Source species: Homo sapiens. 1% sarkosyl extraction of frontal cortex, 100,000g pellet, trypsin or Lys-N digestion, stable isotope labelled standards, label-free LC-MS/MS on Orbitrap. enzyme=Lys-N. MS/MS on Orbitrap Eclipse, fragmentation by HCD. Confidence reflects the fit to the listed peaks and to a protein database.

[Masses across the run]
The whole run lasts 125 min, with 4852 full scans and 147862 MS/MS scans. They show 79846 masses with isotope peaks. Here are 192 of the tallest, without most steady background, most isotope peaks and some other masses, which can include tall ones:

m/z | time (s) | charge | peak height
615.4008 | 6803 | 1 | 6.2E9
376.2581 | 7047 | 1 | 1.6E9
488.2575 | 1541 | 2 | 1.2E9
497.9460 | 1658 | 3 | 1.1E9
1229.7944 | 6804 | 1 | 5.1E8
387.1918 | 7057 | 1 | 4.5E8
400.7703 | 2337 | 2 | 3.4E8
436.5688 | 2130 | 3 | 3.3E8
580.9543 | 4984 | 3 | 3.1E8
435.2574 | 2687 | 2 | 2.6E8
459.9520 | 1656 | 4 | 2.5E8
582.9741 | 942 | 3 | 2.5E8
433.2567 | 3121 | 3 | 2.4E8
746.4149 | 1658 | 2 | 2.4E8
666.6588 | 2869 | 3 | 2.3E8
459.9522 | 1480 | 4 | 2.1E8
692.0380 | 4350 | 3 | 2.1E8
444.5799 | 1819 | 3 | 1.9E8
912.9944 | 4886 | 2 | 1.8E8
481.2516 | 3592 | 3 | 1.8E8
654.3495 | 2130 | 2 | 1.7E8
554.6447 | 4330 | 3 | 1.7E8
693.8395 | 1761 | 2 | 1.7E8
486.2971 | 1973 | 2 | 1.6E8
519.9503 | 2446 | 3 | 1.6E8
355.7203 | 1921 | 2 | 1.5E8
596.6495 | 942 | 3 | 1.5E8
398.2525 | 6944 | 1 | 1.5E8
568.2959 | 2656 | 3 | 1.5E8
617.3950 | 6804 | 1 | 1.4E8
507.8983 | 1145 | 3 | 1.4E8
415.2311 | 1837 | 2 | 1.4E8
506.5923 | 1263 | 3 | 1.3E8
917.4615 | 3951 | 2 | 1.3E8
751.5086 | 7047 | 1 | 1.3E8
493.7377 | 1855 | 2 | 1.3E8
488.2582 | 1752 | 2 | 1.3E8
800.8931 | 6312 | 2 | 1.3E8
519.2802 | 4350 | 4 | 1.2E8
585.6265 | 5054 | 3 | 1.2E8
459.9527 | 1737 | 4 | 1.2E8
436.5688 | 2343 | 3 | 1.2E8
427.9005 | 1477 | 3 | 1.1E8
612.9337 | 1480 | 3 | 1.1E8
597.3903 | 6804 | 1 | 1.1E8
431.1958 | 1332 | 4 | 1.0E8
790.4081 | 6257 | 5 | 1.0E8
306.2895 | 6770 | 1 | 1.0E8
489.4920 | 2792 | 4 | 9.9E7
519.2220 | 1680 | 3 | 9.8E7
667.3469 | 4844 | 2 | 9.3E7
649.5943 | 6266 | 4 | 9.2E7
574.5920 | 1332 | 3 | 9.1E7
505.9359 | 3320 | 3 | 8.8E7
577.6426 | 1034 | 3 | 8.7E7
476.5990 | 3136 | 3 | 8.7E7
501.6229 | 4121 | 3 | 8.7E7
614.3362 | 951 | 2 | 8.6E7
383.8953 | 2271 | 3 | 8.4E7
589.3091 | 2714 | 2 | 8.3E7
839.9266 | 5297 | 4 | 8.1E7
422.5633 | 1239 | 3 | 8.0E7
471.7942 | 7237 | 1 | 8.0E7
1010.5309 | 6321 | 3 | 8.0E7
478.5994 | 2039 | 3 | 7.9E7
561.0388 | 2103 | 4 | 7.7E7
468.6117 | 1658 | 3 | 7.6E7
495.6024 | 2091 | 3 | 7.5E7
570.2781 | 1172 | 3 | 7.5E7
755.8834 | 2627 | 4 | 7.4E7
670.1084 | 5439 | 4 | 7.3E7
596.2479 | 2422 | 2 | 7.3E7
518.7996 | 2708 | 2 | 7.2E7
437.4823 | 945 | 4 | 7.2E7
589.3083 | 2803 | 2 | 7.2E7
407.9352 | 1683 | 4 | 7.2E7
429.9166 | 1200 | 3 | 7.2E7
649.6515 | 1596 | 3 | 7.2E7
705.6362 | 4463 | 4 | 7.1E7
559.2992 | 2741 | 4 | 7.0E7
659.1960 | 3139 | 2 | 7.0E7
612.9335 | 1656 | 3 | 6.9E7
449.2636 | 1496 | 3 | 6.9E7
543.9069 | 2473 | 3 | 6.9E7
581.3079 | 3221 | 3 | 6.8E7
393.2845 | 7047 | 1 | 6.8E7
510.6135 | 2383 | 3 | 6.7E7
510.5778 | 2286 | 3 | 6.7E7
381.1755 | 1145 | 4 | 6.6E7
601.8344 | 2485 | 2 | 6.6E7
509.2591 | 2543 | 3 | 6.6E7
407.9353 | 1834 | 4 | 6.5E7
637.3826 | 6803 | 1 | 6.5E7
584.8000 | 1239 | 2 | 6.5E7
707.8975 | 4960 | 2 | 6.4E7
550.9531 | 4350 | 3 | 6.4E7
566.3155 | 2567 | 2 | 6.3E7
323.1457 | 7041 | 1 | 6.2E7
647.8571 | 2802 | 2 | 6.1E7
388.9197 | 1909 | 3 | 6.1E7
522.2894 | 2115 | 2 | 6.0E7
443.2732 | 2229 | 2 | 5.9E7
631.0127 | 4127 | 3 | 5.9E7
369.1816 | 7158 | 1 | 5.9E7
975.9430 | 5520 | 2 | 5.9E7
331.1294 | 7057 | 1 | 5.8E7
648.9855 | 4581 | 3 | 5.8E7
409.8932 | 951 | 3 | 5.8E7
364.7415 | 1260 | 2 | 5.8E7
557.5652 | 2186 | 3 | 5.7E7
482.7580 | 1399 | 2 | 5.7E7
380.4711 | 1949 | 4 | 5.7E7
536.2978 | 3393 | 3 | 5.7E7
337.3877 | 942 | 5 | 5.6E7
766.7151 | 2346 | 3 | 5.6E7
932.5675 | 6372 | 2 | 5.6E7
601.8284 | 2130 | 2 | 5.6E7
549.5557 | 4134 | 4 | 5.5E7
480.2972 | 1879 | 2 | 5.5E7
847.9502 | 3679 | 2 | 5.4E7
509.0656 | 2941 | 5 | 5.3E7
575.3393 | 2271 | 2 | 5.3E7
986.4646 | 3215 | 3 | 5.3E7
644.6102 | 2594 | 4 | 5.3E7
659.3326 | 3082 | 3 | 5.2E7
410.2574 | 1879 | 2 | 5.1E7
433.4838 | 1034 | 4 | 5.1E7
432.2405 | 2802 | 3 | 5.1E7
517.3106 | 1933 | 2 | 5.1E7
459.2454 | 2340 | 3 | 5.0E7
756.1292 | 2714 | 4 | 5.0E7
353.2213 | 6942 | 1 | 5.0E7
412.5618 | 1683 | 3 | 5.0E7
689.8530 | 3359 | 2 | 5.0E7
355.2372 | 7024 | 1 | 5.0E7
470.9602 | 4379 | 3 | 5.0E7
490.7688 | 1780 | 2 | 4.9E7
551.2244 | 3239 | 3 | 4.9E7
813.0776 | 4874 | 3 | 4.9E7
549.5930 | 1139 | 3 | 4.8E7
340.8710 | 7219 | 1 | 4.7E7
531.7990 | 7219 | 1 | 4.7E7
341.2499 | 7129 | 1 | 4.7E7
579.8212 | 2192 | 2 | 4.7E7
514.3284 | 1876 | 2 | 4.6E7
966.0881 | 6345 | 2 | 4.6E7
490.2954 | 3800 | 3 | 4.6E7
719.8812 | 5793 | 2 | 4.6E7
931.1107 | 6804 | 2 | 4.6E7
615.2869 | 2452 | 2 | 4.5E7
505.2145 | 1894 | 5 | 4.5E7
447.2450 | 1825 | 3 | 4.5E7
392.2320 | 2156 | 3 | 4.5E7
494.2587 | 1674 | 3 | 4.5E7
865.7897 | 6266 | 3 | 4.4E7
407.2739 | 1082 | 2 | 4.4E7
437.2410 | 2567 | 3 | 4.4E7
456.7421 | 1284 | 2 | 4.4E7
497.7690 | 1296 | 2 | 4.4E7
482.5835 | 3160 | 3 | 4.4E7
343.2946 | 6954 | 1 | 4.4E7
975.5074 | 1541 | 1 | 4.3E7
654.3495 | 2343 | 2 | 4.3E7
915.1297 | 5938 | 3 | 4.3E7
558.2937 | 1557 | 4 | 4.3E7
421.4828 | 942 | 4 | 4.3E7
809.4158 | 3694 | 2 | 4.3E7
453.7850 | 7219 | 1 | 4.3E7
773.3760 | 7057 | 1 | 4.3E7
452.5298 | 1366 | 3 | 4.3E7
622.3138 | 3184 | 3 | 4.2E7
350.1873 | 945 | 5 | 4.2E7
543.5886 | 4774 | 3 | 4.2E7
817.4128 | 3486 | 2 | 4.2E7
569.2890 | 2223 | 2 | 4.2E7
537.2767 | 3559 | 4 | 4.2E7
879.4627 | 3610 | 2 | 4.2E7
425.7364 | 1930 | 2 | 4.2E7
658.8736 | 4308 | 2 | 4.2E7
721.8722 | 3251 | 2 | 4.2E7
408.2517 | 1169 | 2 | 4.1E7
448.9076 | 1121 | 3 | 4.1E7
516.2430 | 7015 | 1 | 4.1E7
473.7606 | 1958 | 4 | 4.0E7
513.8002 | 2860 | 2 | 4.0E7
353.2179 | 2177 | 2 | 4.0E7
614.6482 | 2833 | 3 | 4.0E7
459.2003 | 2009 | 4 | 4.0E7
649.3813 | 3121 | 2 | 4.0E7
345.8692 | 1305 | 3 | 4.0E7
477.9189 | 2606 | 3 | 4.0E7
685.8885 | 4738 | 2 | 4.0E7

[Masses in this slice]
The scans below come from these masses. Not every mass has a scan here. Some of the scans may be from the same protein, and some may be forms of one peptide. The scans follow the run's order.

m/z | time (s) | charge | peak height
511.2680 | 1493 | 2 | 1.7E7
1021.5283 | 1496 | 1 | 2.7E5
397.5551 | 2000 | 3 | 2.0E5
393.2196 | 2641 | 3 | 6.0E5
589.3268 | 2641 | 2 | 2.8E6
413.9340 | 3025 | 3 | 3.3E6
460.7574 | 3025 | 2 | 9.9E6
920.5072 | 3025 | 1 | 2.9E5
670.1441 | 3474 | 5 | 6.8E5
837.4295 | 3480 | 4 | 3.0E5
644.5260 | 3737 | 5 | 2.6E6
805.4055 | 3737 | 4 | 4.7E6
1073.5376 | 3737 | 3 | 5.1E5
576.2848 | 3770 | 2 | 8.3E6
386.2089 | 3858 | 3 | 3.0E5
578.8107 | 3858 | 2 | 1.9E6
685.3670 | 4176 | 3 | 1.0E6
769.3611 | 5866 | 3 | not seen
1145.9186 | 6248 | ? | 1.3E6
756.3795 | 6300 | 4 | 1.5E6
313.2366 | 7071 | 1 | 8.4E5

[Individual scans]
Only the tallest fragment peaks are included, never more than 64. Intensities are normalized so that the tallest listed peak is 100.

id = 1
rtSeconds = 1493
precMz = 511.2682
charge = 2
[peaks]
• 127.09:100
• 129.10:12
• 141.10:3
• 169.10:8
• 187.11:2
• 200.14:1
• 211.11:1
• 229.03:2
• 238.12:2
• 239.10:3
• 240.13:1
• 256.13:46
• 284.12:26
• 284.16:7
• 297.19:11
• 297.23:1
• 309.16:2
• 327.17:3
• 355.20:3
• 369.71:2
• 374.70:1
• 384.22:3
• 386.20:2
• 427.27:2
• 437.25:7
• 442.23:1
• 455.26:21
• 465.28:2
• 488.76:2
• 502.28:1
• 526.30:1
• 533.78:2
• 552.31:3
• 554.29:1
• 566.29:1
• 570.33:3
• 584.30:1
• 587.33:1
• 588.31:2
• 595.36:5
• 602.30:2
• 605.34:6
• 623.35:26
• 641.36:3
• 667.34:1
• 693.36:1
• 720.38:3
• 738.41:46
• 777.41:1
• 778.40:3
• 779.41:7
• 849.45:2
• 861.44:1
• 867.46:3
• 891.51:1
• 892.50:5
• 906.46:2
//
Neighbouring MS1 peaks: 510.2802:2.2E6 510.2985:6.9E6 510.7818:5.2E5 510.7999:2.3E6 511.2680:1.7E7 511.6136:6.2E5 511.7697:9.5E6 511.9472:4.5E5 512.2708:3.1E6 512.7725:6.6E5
Fragment annotation:
- y2, 187.11
- y3, 284.16
- y4, 355.20
- y5, 442.23
- y6, 570.33
- y7, 641.36
- y8, 738.41
- y8 2+, 369.71
- y9, 867.46
- b2, 284.12
- b6, 667.34
- b9, 906.46
- y2-H2O, 169.10
- y6-H2O, 552.31
- y7-H2O, 623.35
- y9-H2O, 849.45
- b7-H2O, 720.38
- a1, 127.09
- a2, 256.13
- internal AK, 200.14
- internal APA, 240.13
- internal PAK, 297.19
- internal SAPA, 327.17
- internal PAKS, 384.22
- internal PAKSA, 455.26
Proposed sequence: [Carbamidomethyl]-PEPAKSAPAP (confidence 85%)

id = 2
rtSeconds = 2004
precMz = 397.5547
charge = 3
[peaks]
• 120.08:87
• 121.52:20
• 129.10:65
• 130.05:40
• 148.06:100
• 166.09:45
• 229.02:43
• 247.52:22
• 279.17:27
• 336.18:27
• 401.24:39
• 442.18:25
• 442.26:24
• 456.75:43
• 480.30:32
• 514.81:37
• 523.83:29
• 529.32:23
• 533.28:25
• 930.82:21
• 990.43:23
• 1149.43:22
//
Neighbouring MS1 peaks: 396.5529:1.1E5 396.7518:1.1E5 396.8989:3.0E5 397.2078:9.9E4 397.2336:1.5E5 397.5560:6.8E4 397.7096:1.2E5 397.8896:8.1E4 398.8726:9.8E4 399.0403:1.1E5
Fragment annotation: nothing assigned
Proposed sequence: none found

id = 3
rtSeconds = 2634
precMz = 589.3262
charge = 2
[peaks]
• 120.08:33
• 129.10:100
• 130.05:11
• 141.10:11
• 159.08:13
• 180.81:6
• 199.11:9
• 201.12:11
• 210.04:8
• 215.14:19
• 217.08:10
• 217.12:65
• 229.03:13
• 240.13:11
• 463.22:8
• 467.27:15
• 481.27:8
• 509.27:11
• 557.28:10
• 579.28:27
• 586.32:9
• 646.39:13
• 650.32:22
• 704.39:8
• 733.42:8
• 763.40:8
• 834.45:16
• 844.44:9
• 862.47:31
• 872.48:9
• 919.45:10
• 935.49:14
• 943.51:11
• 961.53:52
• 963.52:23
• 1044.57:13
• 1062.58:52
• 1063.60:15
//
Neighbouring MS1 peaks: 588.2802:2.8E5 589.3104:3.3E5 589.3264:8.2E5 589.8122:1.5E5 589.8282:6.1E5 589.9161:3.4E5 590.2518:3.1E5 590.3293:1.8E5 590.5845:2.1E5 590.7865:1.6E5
Fragment annotation:
- y2, 217.12
- b5, 646.39
- b6, 733.42
- b7, 862.47
- b8, 961.53
- b8 2+, 481.27
- b9, 1062.58
- y2-H2O, 199.11
- b2-H2O, 240.13
- b9-H2O, 1044.57
- internal VT, 201.12
- internal SE, 217.08
- immonium F, 120.08
Proposed sequence: KEKIFSEVTP (confidence 99%)

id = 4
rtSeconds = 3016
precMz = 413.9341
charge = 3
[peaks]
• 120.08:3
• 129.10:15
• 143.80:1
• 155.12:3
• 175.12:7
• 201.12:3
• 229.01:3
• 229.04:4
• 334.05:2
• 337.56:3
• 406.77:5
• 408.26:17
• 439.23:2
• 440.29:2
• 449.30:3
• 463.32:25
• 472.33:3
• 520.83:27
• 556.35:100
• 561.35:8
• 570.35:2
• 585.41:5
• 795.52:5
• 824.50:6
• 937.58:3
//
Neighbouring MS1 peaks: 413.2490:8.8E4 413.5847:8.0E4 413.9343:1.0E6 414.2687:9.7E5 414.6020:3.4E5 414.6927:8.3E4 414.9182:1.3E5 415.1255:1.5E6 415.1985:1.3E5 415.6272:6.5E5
Fragment annotation:
- y1, 175.12
- y4, 472.33
- y5, 585.41
- y7 2+, 406.77
- y8 2+, 463.32
- y9 2+, 520.83
- y10 2+, 556.35
- y7-NH3, 795.52
- p-NH3 3+, 408.26
Proposed sequence: KADLARLAIIR (confidence 99%)

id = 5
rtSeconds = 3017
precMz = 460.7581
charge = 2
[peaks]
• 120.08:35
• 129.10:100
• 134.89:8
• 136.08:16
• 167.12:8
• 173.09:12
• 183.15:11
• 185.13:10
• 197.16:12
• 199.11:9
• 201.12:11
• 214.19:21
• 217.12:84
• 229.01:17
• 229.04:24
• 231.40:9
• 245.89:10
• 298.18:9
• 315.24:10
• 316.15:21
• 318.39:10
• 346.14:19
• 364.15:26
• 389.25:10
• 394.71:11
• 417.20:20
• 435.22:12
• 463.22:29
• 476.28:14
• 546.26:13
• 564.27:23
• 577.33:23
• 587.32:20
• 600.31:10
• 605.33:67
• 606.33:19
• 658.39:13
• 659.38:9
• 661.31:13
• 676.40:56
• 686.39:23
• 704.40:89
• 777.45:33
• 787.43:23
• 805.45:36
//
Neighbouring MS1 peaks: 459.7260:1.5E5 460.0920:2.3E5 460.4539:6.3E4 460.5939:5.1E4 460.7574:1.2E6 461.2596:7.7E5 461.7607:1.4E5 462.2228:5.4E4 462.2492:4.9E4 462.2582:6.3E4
Against scan 3, this peptide measures about 257.14 Da lighter. Shared peaks include scan 3's y2. Moved by the same mass: that scan's b5 to 389.25 (b3 here), b7 to 605.33 (b5 here), b8 to 704.40 (b6 here), b9 to 805.45 (b7 here).
Fragment annotation:
- y2, 217.12
- b3, 389.25
- b5, 605.33
- b6, 704.40
- b7, 805.45
- y2-H2O, 199.11
- y3-H2O, 298.18
- y6-H2O, 661.31
- b5-H2O, 587.32
- b6-H2O, 686.39
- b7-H2O, 787.43
- b7-NH3 2+, 394.71
- a2, 214.19
- a5, 577.33
- a7, 777.45
- internal VT, 201.12
- internal SEV, 316.15
- internal FSE-H2O, 346.14
- internal FSE, 364.15
- internal SEVT, 417.20
- internal FSEV, 463.22
- immonium F, 120.08
Proposed sequence: KIFSEVTP (confidence 99%)

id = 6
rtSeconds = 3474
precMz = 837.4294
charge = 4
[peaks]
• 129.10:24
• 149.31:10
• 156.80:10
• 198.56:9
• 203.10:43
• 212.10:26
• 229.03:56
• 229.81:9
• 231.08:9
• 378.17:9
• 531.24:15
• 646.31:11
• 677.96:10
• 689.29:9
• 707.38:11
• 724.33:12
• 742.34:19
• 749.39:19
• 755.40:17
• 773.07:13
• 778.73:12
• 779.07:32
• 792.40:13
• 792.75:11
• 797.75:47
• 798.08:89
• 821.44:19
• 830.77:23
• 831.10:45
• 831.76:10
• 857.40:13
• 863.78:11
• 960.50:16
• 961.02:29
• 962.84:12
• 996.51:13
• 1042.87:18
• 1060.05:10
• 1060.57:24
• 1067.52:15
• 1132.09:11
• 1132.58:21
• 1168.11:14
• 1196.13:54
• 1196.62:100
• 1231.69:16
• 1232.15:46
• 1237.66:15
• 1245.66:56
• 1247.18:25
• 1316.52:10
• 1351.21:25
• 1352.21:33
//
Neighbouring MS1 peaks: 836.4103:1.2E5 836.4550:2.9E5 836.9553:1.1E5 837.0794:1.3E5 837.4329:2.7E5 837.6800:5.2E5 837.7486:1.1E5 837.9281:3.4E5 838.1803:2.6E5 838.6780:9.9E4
Fragment annotation:
- y2, 203.10
- y7, 646.31
- y9, 857.40
- b2 2+, 129.10
- b18 2+, 1060.05
- b20 2+, 1132.09
- b22 2+, 1196.13
- b22 3+, 797.75
- b23 2+, 1245.66
- b23 3+, 830.77
- b25 2+, 1351.21
- y6-H2O, 531.24
- y8-H2O, 742.34
- b22 3+ isotope, 798.08
- b23 3+ isotope, 831.10
- b20 2+ isotope, 1132.58
- b22 2+ isotope, 1196.62
Proposed sequence: KKELEDLVRREHASIDAQSGAGVPNPSTSASP (confidence 90%)

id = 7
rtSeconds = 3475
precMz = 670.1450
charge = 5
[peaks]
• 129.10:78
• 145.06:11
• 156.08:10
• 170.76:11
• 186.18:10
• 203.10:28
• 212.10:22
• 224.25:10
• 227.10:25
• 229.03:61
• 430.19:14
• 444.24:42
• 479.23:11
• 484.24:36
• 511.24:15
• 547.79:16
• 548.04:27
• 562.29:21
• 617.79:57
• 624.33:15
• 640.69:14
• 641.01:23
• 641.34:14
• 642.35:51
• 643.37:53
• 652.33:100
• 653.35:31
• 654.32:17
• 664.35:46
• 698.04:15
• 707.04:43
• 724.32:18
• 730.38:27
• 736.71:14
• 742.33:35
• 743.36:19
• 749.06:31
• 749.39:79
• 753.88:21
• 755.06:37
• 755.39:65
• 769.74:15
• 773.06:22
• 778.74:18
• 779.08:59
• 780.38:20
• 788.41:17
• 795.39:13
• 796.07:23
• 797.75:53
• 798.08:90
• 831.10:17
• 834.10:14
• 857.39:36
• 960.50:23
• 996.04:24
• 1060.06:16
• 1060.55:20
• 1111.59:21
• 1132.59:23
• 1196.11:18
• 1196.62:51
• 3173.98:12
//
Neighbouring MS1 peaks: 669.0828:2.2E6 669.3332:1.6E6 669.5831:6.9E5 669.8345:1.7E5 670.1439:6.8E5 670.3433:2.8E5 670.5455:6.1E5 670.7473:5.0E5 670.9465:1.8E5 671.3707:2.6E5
The same neutral mass as scan 6, in a different charge state and at about the same time. The peaks in common include that scan's b2 2+, b18 2+, b22 2+, b22 3+, y2 and y9.
Fragment annotation:
- y2, 203.10
- y9, 857.39
- b2 2+, 129.10
- b16 2+, 960.50
- b16 3+, 640.69
- b17 2+, 996.04
- b18 2+, 1060.06
- b18 3+, 707.04
- b20 3+, 755.06
- b21 3+, 778.74
- b22 2+, 1196.11
- b22 3+, 797.75
- y8-H2O, 742.33
- b16 3+ isotope, 641.01
- b20 3+ isotope, 755.39
- b22 3+ isotope, 798.08
- b22 2+ isotope, 1196.62
Proposed sequence: KKELEDLVRREHASIDAQSGAGVPNPSTSASP (confidence 90%)

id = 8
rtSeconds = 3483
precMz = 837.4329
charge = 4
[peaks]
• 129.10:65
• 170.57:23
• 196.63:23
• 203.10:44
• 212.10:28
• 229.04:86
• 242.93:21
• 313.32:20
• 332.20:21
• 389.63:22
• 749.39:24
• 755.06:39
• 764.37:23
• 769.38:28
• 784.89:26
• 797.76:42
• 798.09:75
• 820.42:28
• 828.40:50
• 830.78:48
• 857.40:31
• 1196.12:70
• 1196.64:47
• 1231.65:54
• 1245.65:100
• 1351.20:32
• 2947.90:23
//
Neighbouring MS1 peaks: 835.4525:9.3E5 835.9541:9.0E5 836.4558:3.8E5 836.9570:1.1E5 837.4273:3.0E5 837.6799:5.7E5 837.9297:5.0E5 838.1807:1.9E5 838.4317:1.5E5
Same neutral mass as scan 7, at another charge and at about the same time. The peaks in common include that scan's b2 2+, b20 3+, b22 2+, b22 3+, y2 and y9.
Fragment annotation:
- y2, 203.10
- y9, 857.40
- b2 2+, 129.10
- b20 3+, 755.06
- b22 2+, 1196.12
- b22 3+, 797.76
- b23 2+, 1245.65
- b23 3+, 830.78
- b25 2+, 1351.20
- internal PN, 212.10
- b22 3+ isotope, 798.09
Proposed sequence: KKELEDLVRREHASIDAQSGAGVPNPSTSASP (confidence 60%)

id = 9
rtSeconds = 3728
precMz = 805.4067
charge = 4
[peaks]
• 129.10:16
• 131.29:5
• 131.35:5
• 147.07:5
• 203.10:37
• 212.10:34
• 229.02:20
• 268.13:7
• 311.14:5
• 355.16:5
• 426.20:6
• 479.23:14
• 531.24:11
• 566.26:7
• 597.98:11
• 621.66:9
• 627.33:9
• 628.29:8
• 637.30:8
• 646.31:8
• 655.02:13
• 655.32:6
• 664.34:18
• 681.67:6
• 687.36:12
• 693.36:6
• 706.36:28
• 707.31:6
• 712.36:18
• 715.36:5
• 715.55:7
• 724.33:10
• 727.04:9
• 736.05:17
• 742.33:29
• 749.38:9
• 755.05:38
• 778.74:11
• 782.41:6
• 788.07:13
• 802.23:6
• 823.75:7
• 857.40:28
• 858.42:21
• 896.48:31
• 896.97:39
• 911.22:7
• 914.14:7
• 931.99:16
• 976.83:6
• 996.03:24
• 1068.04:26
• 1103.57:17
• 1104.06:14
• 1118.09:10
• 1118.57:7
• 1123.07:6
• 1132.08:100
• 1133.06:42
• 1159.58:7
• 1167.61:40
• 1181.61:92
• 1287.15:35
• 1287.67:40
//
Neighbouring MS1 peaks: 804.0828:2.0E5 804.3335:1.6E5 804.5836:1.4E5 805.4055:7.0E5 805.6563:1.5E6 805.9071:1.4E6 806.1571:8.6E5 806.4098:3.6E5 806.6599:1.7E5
Relative to scan 6, this peptide measures about 128.09 Da lighter. Recurring here: scan 6's y2, y7 and y9. Moved by the same mass, divided by the ion's charge: that scan's b18 2+ to 996.03 (b17 2+ here), b20 2+ to 1068.04 (b19 2+ here), b22 2+ to 1132.08 (b21 2+ here), b22 3+ to 755.05 (b21 3+ here), b23 2+ to 1181.61 (b22 2+ here).
Fragment annotation:
- y2, 203.10
- y7, 646.31
- y9, 857.40
- b13 2+, 782.41
- b15 2+, 896.48
- b15 3+, 597.98
- b16 2+, 931.99
- b16 3+, 621.66
- b17 2+, 996.03
- b17 3+, 664.34
- b18 3+, 693.36
- b19 2+, 1068.04
- b19 3+, 712.36
- b20 2+, 1103.57
- b20 3+, 736.05
- b21 2+, 1132.08
- b21 3+, 755.05
- b22 2+, 1181.61
- b22 3+, 788.07
- b24 2+, 1287.15
- b24 3+, 858.42
- y6-H2O, 531.24
- y7-H2O, 628.29
- y8-H2O, 742.33
- b21-H2O 2+, 1123.07
- internal PN, 212.10
Proposed sequence: KELEDLVRREHASIDAQSGAGVPNPSTSASP (confidence 90%)

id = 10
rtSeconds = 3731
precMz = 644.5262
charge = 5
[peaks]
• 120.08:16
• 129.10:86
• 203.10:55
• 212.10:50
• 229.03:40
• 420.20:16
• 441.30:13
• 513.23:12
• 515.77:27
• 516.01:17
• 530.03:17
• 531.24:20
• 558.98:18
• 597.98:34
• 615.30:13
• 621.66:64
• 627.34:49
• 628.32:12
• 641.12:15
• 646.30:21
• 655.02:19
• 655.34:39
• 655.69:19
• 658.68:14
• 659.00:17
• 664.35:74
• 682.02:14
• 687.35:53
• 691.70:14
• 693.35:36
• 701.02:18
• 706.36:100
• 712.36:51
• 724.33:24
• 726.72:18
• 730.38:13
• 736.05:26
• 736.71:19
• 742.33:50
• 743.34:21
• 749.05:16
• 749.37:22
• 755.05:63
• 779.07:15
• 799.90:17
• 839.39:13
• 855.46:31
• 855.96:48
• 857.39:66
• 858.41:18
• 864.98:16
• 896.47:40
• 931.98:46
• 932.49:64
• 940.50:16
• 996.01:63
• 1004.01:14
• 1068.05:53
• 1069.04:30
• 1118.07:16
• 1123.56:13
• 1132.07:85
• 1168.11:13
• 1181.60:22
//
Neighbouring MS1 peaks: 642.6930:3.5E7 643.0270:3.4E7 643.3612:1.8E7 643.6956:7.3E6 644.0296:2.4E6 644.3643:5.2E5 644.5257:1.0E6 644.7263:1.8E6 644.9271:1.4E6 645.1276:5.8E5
Same neutral mass as scan 9, in a different charge state and at about the same time. The peaks in common include that scan's b19 3+, b20 3+, b21 2+, b21 3+, b22 2+, y2, y7 and y9.
Fragment annotation:
- y2, 203.10
- y7, 646.30
- y9, 857.39
- b5, 615.30
- b15 2+, 896.47
- b15 3+, 597.98
- b16 2+, 931.98
- b16 3+, 621.66
- b17 2+, 996.01
- b17 3+, 664.35
- b18 3+, 693.35
- b19 2+, 1068.05
- b19 3+, 712.36
- b20 3+, 736.05
- b21 2+, 1132.07
- b21 3+, 755.05
- b22 2+, 1181.60
- y6-H2O, 531.24
- y8-H2O, 742.33
- y9-H2O, 839.39
- b12-NH3 2+, 730.38
- b21-NH3 2+, 1123.56
- p-NH3 5+, 641.12
- internal PN, 212.10
- b16 2+ isotope, 932.49
Proposed sequence: KELEDLVRREHASIDAQSGAGVPNPSTSASP (confidence 90%)

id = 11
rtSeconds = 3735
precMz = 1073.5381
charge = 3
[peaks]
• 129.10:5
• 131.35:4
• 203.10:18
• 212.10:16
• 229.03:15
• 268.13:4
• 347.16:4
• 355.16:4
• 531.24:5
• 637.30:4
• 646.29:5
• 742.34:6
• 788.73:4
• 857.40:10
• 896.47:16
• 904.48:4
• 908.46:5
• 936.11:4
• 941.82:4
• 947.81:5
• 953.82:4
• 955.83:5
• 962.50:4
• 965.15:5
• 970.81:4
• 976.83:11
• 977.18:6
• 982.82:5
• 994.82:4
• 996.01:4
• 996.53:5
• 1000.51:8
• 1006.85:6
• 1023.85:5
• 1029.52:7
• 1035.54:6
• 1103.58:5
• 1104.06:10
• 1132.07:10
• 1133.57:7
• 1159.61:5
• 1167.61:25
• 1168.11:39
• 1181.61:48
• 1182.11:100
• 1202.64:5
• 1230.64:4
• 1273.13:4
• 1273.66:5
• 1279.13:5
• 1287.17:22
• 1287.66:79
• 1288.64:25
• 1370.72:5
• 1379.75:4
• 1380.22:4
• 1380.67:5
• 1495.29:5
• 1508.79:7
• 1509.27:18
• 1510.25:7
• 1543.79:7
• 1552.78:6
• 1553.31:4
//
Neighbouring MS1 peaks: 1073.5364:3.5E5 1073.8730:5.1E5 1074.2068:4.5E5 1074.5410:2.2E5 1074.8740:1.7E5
Same neutral mass as scan 10, at another charge and at about the same time. Recurring here: that scan's b15 2+, b17 2+, b21 2+, b22 2+, y2, y7 and y9.
Fragment annotation:
- y2, 203.10
- y7, 646.29
- y9, 857.40
- b15 2+, 896.47
- b17 2+, 996.01
- b20 2+, 1103.58
- b21 2+, 1132.07
- b22 2+, 1181.61
- b24 2+, 1287.17
- y6-H2O, 531.24
- y8-H2O, 742.34
- b30-NH3 2+, 1543.79
- internal STSA, 347.16
- b22 2+ isotope, 1182.11
Proposed sequence: KELEDLVRREHASIDAQSGAGVPNPSTSASP (confidence 60%)

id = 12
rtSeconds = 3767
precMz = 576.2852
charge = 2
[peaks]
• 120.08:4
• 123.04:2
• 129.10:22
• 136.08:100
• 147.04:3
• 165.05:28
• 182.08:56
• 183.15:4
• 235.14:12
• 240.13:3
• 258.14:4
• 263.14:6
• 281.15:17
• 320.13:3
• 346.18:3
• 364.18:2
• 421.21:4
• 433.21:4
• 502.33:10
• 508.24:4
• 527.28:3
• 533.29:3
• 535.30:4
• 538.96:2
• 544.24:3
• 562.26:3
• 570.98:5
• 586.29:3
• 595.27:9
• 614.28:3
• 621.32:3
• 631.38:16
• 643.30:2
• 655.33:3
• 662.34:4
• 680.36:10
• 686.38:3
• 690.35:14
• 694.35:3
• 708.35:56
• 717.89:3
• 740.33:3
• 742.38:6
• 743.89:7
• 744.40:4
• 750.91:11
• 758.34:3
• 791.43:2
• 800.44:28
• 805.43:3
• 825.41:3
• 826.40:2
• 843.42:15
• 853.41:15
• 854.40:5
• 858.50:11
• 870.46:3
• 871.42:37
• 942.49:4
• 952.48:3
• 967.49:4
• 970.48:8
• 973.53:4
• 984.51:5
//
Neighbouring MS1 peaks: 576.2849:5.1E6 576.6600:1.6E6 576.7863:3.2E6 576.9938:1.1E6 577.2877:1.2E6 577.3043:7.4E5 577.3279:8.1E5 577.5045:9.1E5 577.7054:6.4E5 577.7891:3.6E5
Fragment annotation:
- y1, 182.08
- y2, 281.15
- b2, 258.14
- b4, 508.24
- b5, 595.27
- b6, 708.35
- b7, 871.42
- b8, 970.48
- y2-H2O, 263.14
- b2-H2O, 240.13
- b6-H2O, 690.35
- b7-H2O, 853.41
- b8-H2O, 952.48
- a6, 680.36
- a7, 843.42
- a8, 942.49
- internal YSI-H2O, 346.18
- internal YSI, 364.18
- immonium Y, 136.08
Proposed sequence: KESYSIYVY (confidence 99%)
Another precursor seems to contribute: KVEREIDGGLETLRL, charge 3, m/z 576.66; its peaks: y4 502.33, y5 631.38, y8 858.50, b7 870.46, y9 973.53, b9 984.51

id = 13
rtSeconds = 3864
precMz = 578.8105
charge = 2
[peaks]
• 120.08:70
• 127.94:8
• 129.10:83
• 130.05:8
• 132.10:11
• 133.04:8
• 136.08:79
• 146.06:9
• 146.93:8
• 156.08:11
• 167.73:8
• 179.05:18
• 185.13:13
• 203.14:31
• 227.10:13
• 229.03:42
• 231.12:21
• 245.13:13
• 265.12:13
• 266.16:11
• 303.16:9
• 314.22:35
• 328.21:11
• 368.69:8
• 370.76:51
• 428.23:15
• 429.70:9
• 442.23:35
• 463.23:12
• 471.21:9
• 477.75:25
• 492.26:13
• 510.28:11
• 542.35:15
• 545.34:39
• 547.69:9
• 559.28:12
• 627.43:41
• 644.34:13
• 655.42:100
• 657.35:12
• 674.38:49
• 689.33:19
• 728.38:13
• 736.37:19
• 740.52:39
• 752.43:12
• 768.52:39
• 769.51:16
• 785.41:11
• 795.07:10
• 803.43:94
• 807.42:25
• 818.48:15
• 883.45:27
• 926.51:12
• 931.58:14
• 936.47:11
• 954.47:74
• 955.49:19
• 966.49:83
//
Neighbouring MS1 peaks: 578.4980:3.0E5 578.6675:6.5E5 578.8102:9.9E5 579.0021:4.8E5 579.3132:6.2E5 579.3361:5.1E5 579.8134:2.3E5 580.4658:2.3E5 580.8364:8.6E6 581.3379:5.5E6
Fragment annotation:
- y2, 203.14
- b2, 266.16
- b4, 492.26
- b6, 736.37
- b6 2+, 368.69
- b7, 883.45
- b7 2+, 442.23
- b8, 954.47
- b8 2+, 477.75
- y2-H2O, 185.13
- b8-H2O, 936.47
- internal PFFA, 463.23
- internal PEPFFA, 689.33
- immonium F, 120.08
Proposed sequence: KHPEPFFALA (confidence 99%)
Another precursor seems to contribute: KRISGLIYEETRGVL, charge 3, m/z 578.67; its peaks: y1 132.10, b6 655.42, y6 674.38, y7 803.43, y8 966.49

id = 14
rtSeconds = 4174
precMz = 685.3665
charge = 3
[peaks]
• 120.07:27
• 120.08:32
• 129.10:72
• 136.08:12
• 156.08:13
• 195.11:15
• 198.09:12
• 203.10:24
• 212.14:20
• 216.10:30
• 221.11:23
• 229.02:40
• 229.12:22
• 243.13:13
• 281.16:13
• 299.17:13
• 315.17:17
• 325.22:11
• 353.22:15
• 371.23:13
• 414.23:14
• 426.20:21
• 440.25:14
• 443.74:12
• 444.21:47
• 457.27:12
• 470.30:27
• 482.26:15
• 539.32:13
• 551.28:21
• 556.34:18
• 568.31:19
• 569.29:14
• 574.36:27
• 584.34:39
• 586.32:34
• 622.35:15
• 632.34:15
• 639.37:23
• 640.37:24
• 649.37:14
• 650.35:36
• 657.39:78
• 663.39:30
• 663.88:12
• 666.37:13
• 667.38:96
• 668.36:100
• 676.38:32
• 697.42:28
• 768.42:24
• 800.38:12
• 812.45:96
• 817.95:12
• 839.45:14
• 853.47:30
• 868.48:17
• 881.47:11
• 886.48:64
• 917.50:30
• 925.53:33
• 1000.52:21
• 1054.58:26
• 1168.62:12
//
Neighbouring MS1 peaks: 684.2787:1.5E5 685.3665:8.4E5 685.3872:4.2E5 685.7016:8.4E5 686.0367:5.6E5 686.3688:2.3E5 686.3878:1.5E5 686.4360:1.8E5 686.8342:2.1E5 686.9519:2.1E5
Fragment annotation:
- y1, 120.07
- y2, 221.11
- y8, 886.48
- y8 2+, 443.74
- y9, 1000.52
- b4, 414.23
- b6, 584.34
- b7, 697.42
- b8, 812.45
- b9, 925.53
- b10, 1054.58
- b11, 1168.62
- b14 2+, 768.42
- b15 2+, 817.95
- b16 2+, 853.47
- b17 2+, 917.50
- y2-H2O, 203.10
- a6, 556.34
- internal VAQ, 299.17
- internal PNRVAQ, 666.37
Proposed sequence: KGVEGLIDIENPNRVAQTT (confidence 99%)

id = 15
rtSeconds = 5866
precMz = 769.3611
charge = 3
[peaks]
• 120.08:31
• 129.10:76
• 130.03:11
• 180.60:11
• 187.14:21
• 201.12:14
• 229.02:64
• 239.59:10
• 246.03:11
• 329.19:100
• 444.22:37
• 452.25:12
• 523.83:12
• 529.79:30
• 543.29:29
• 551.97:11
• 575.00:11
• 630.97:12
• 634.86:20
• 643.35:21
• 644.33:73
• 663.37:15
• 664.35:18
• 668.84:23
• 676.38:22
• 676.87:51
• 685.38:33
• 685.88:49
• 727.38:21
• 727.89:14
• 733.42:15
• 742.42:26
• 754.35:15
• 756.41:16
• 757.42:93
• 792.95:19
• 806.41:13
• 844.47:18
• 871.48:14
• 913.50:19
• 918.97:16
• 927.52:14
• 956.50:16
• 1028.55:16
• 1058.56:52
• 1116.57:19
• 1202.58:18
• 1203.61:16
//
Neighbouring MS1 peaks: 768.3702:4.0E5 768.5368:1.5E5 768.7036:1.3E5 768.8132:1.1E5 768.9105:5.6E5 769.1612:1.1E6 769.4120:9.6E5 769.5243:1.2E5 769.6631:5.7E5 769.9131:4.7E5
Fragment annotation: nothing assigned
Proposed sequence: unidentified

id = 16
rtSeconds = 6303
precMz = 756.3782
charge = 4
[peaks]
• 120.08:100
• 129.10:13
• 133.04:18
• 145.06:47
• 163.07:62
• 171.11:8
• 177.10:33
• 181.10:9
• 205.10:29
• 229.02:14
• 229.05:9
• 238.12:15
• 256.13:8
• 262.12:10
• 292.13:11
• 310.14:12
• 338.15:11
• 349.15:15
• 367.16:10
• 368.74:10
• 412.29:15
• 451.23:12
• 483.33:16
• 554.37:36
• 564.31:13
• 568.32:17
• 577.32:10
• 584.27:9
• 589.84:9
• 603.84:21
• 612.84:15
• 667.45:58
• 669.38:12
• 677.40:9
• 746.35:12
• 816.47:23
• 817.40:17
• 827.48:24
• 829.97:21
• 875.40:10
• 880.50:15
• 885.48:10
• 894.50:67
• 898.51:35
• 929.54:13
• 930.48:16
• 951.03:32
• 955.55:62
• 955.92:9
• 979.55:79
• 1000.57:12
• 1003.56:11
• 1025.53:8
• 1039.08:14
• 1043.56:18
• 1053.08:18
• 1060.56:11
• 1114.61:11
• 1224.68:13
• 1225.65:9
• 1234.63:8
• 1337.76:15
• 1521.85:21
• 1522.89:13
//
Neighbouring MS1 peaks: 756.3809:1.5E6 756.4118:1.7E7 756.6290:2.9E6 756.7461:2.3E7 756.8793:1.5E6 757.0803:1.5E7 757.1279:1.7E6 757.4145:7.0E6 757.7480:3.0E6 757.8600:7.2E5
Fragment annotation:
- y7, 816.47
- y8, 929.54
- y9, 1000.57
- b15 2+, 875.40
- y1-H2O, 129.10
- immonium C(cam), 133.04
Proposed sequence: KAYRDVAWLGEC[Carbamidomethyl]DQGC[Carbamidomethyl]LALAELLGWK (confidence 60%)
Another precursor seems to contribute: KGLIAAIC[Carbamidomethyl]AGPTALLAHEIGFGS, charge 3, m/z 756.41; its peaks: y2 163.07, y3 310.14, y4 367.16, b4 412.29, b5 483.33, b6 554.37, b7 667.45, y7 746.35, b8 827.48, b9 898.51, y10 1043.56, b13 1224.68, b14 1337.76

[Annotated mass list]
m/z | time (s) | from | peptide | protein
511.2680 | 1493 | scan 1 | [Carbamidomethyl]-PEPAKSAPAP | H2BC11 (or a close relative)
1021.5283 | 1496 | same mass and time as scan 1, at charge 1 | [Carbamidomethyl]-PEPAKSAPAP | H2BC11 (or a close relative)
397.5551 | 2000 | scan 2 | unknown | -
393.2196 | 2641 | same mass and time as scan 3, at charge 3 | KEKIFSEVTP | SIRT2
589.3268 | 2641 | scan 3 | KEKIFSEVTP | SIRT2
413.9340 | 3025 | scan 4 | KADLARLAIIR | PDAP1
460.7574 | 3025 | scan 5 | KIFSEVTP | SIRT2
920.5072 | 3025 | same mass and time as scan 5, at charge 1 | KIFSEVTP | SIRT2
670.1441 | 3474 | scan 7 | KKELEDLVRREHASIDAQSGAGVPNPSTSASP | SIRT2
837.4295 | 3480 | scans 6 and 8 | KKELEDLVRREHASIDAQSGAGVPNPSTSASP | SIRT2
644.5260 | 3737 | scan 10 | KELEDLVRREHASIDAQSGAGVPNPSTSASP | SIRT2
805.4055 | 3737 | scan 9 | KELEDLVRREHASIDAQSGAGVPNPSTSASP | SIRT2
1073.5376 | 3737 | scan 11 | KELEDLVRREHASIDAQSGAGVPNPSTSASP (uncertain) | SIRT2, if the peptide is right
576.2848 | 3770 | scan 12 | KESYSIYVY | H2BC11 (or a close relative)
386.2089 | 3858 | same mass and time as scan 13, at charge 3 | KHPEPFFALA | SIRT2
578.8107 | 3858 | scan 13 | KHPEPFFALA | SIRT2
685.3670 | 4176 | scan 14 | KGVEGLIDIENPNRVAQTT | PDAP1
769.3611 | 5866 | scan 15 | unknown | -
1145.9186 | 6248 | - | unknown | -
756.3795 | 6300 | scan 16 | KAYRDVAWLGEC[Carbamidomethyl]DQGC[Carbamidomethyl]LALAELLGWK (uncertain) | SIRT2, if the peptide is right
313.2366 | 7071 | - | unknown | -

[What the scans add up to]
- Scans 1 and 12: 2 peptides of Histone H2B type 1-J (H2BC11, P06899). These scans cover residues 2-11 and 35-43 of its 126 residues. Each could also come from a close relative.
- Scans 3, 5, 6, 7, 9, 10 and 13: 5 peptides of NAD-dependent protein deacetylase sirtuin-2 (SIRT2, Q8IXJ6). These scans cover residues 126-135, 210-219 and 338-369 of its 389 residues. Scans 8, 11 and 16 may belong here too.
- Scans 4 and 14: 2 peptides of 28 kDa heat- and acid-stable phosphoprotein (PDAP1, Q13442). These scans cover residues 75-93 and 137-147 of its 181 residues.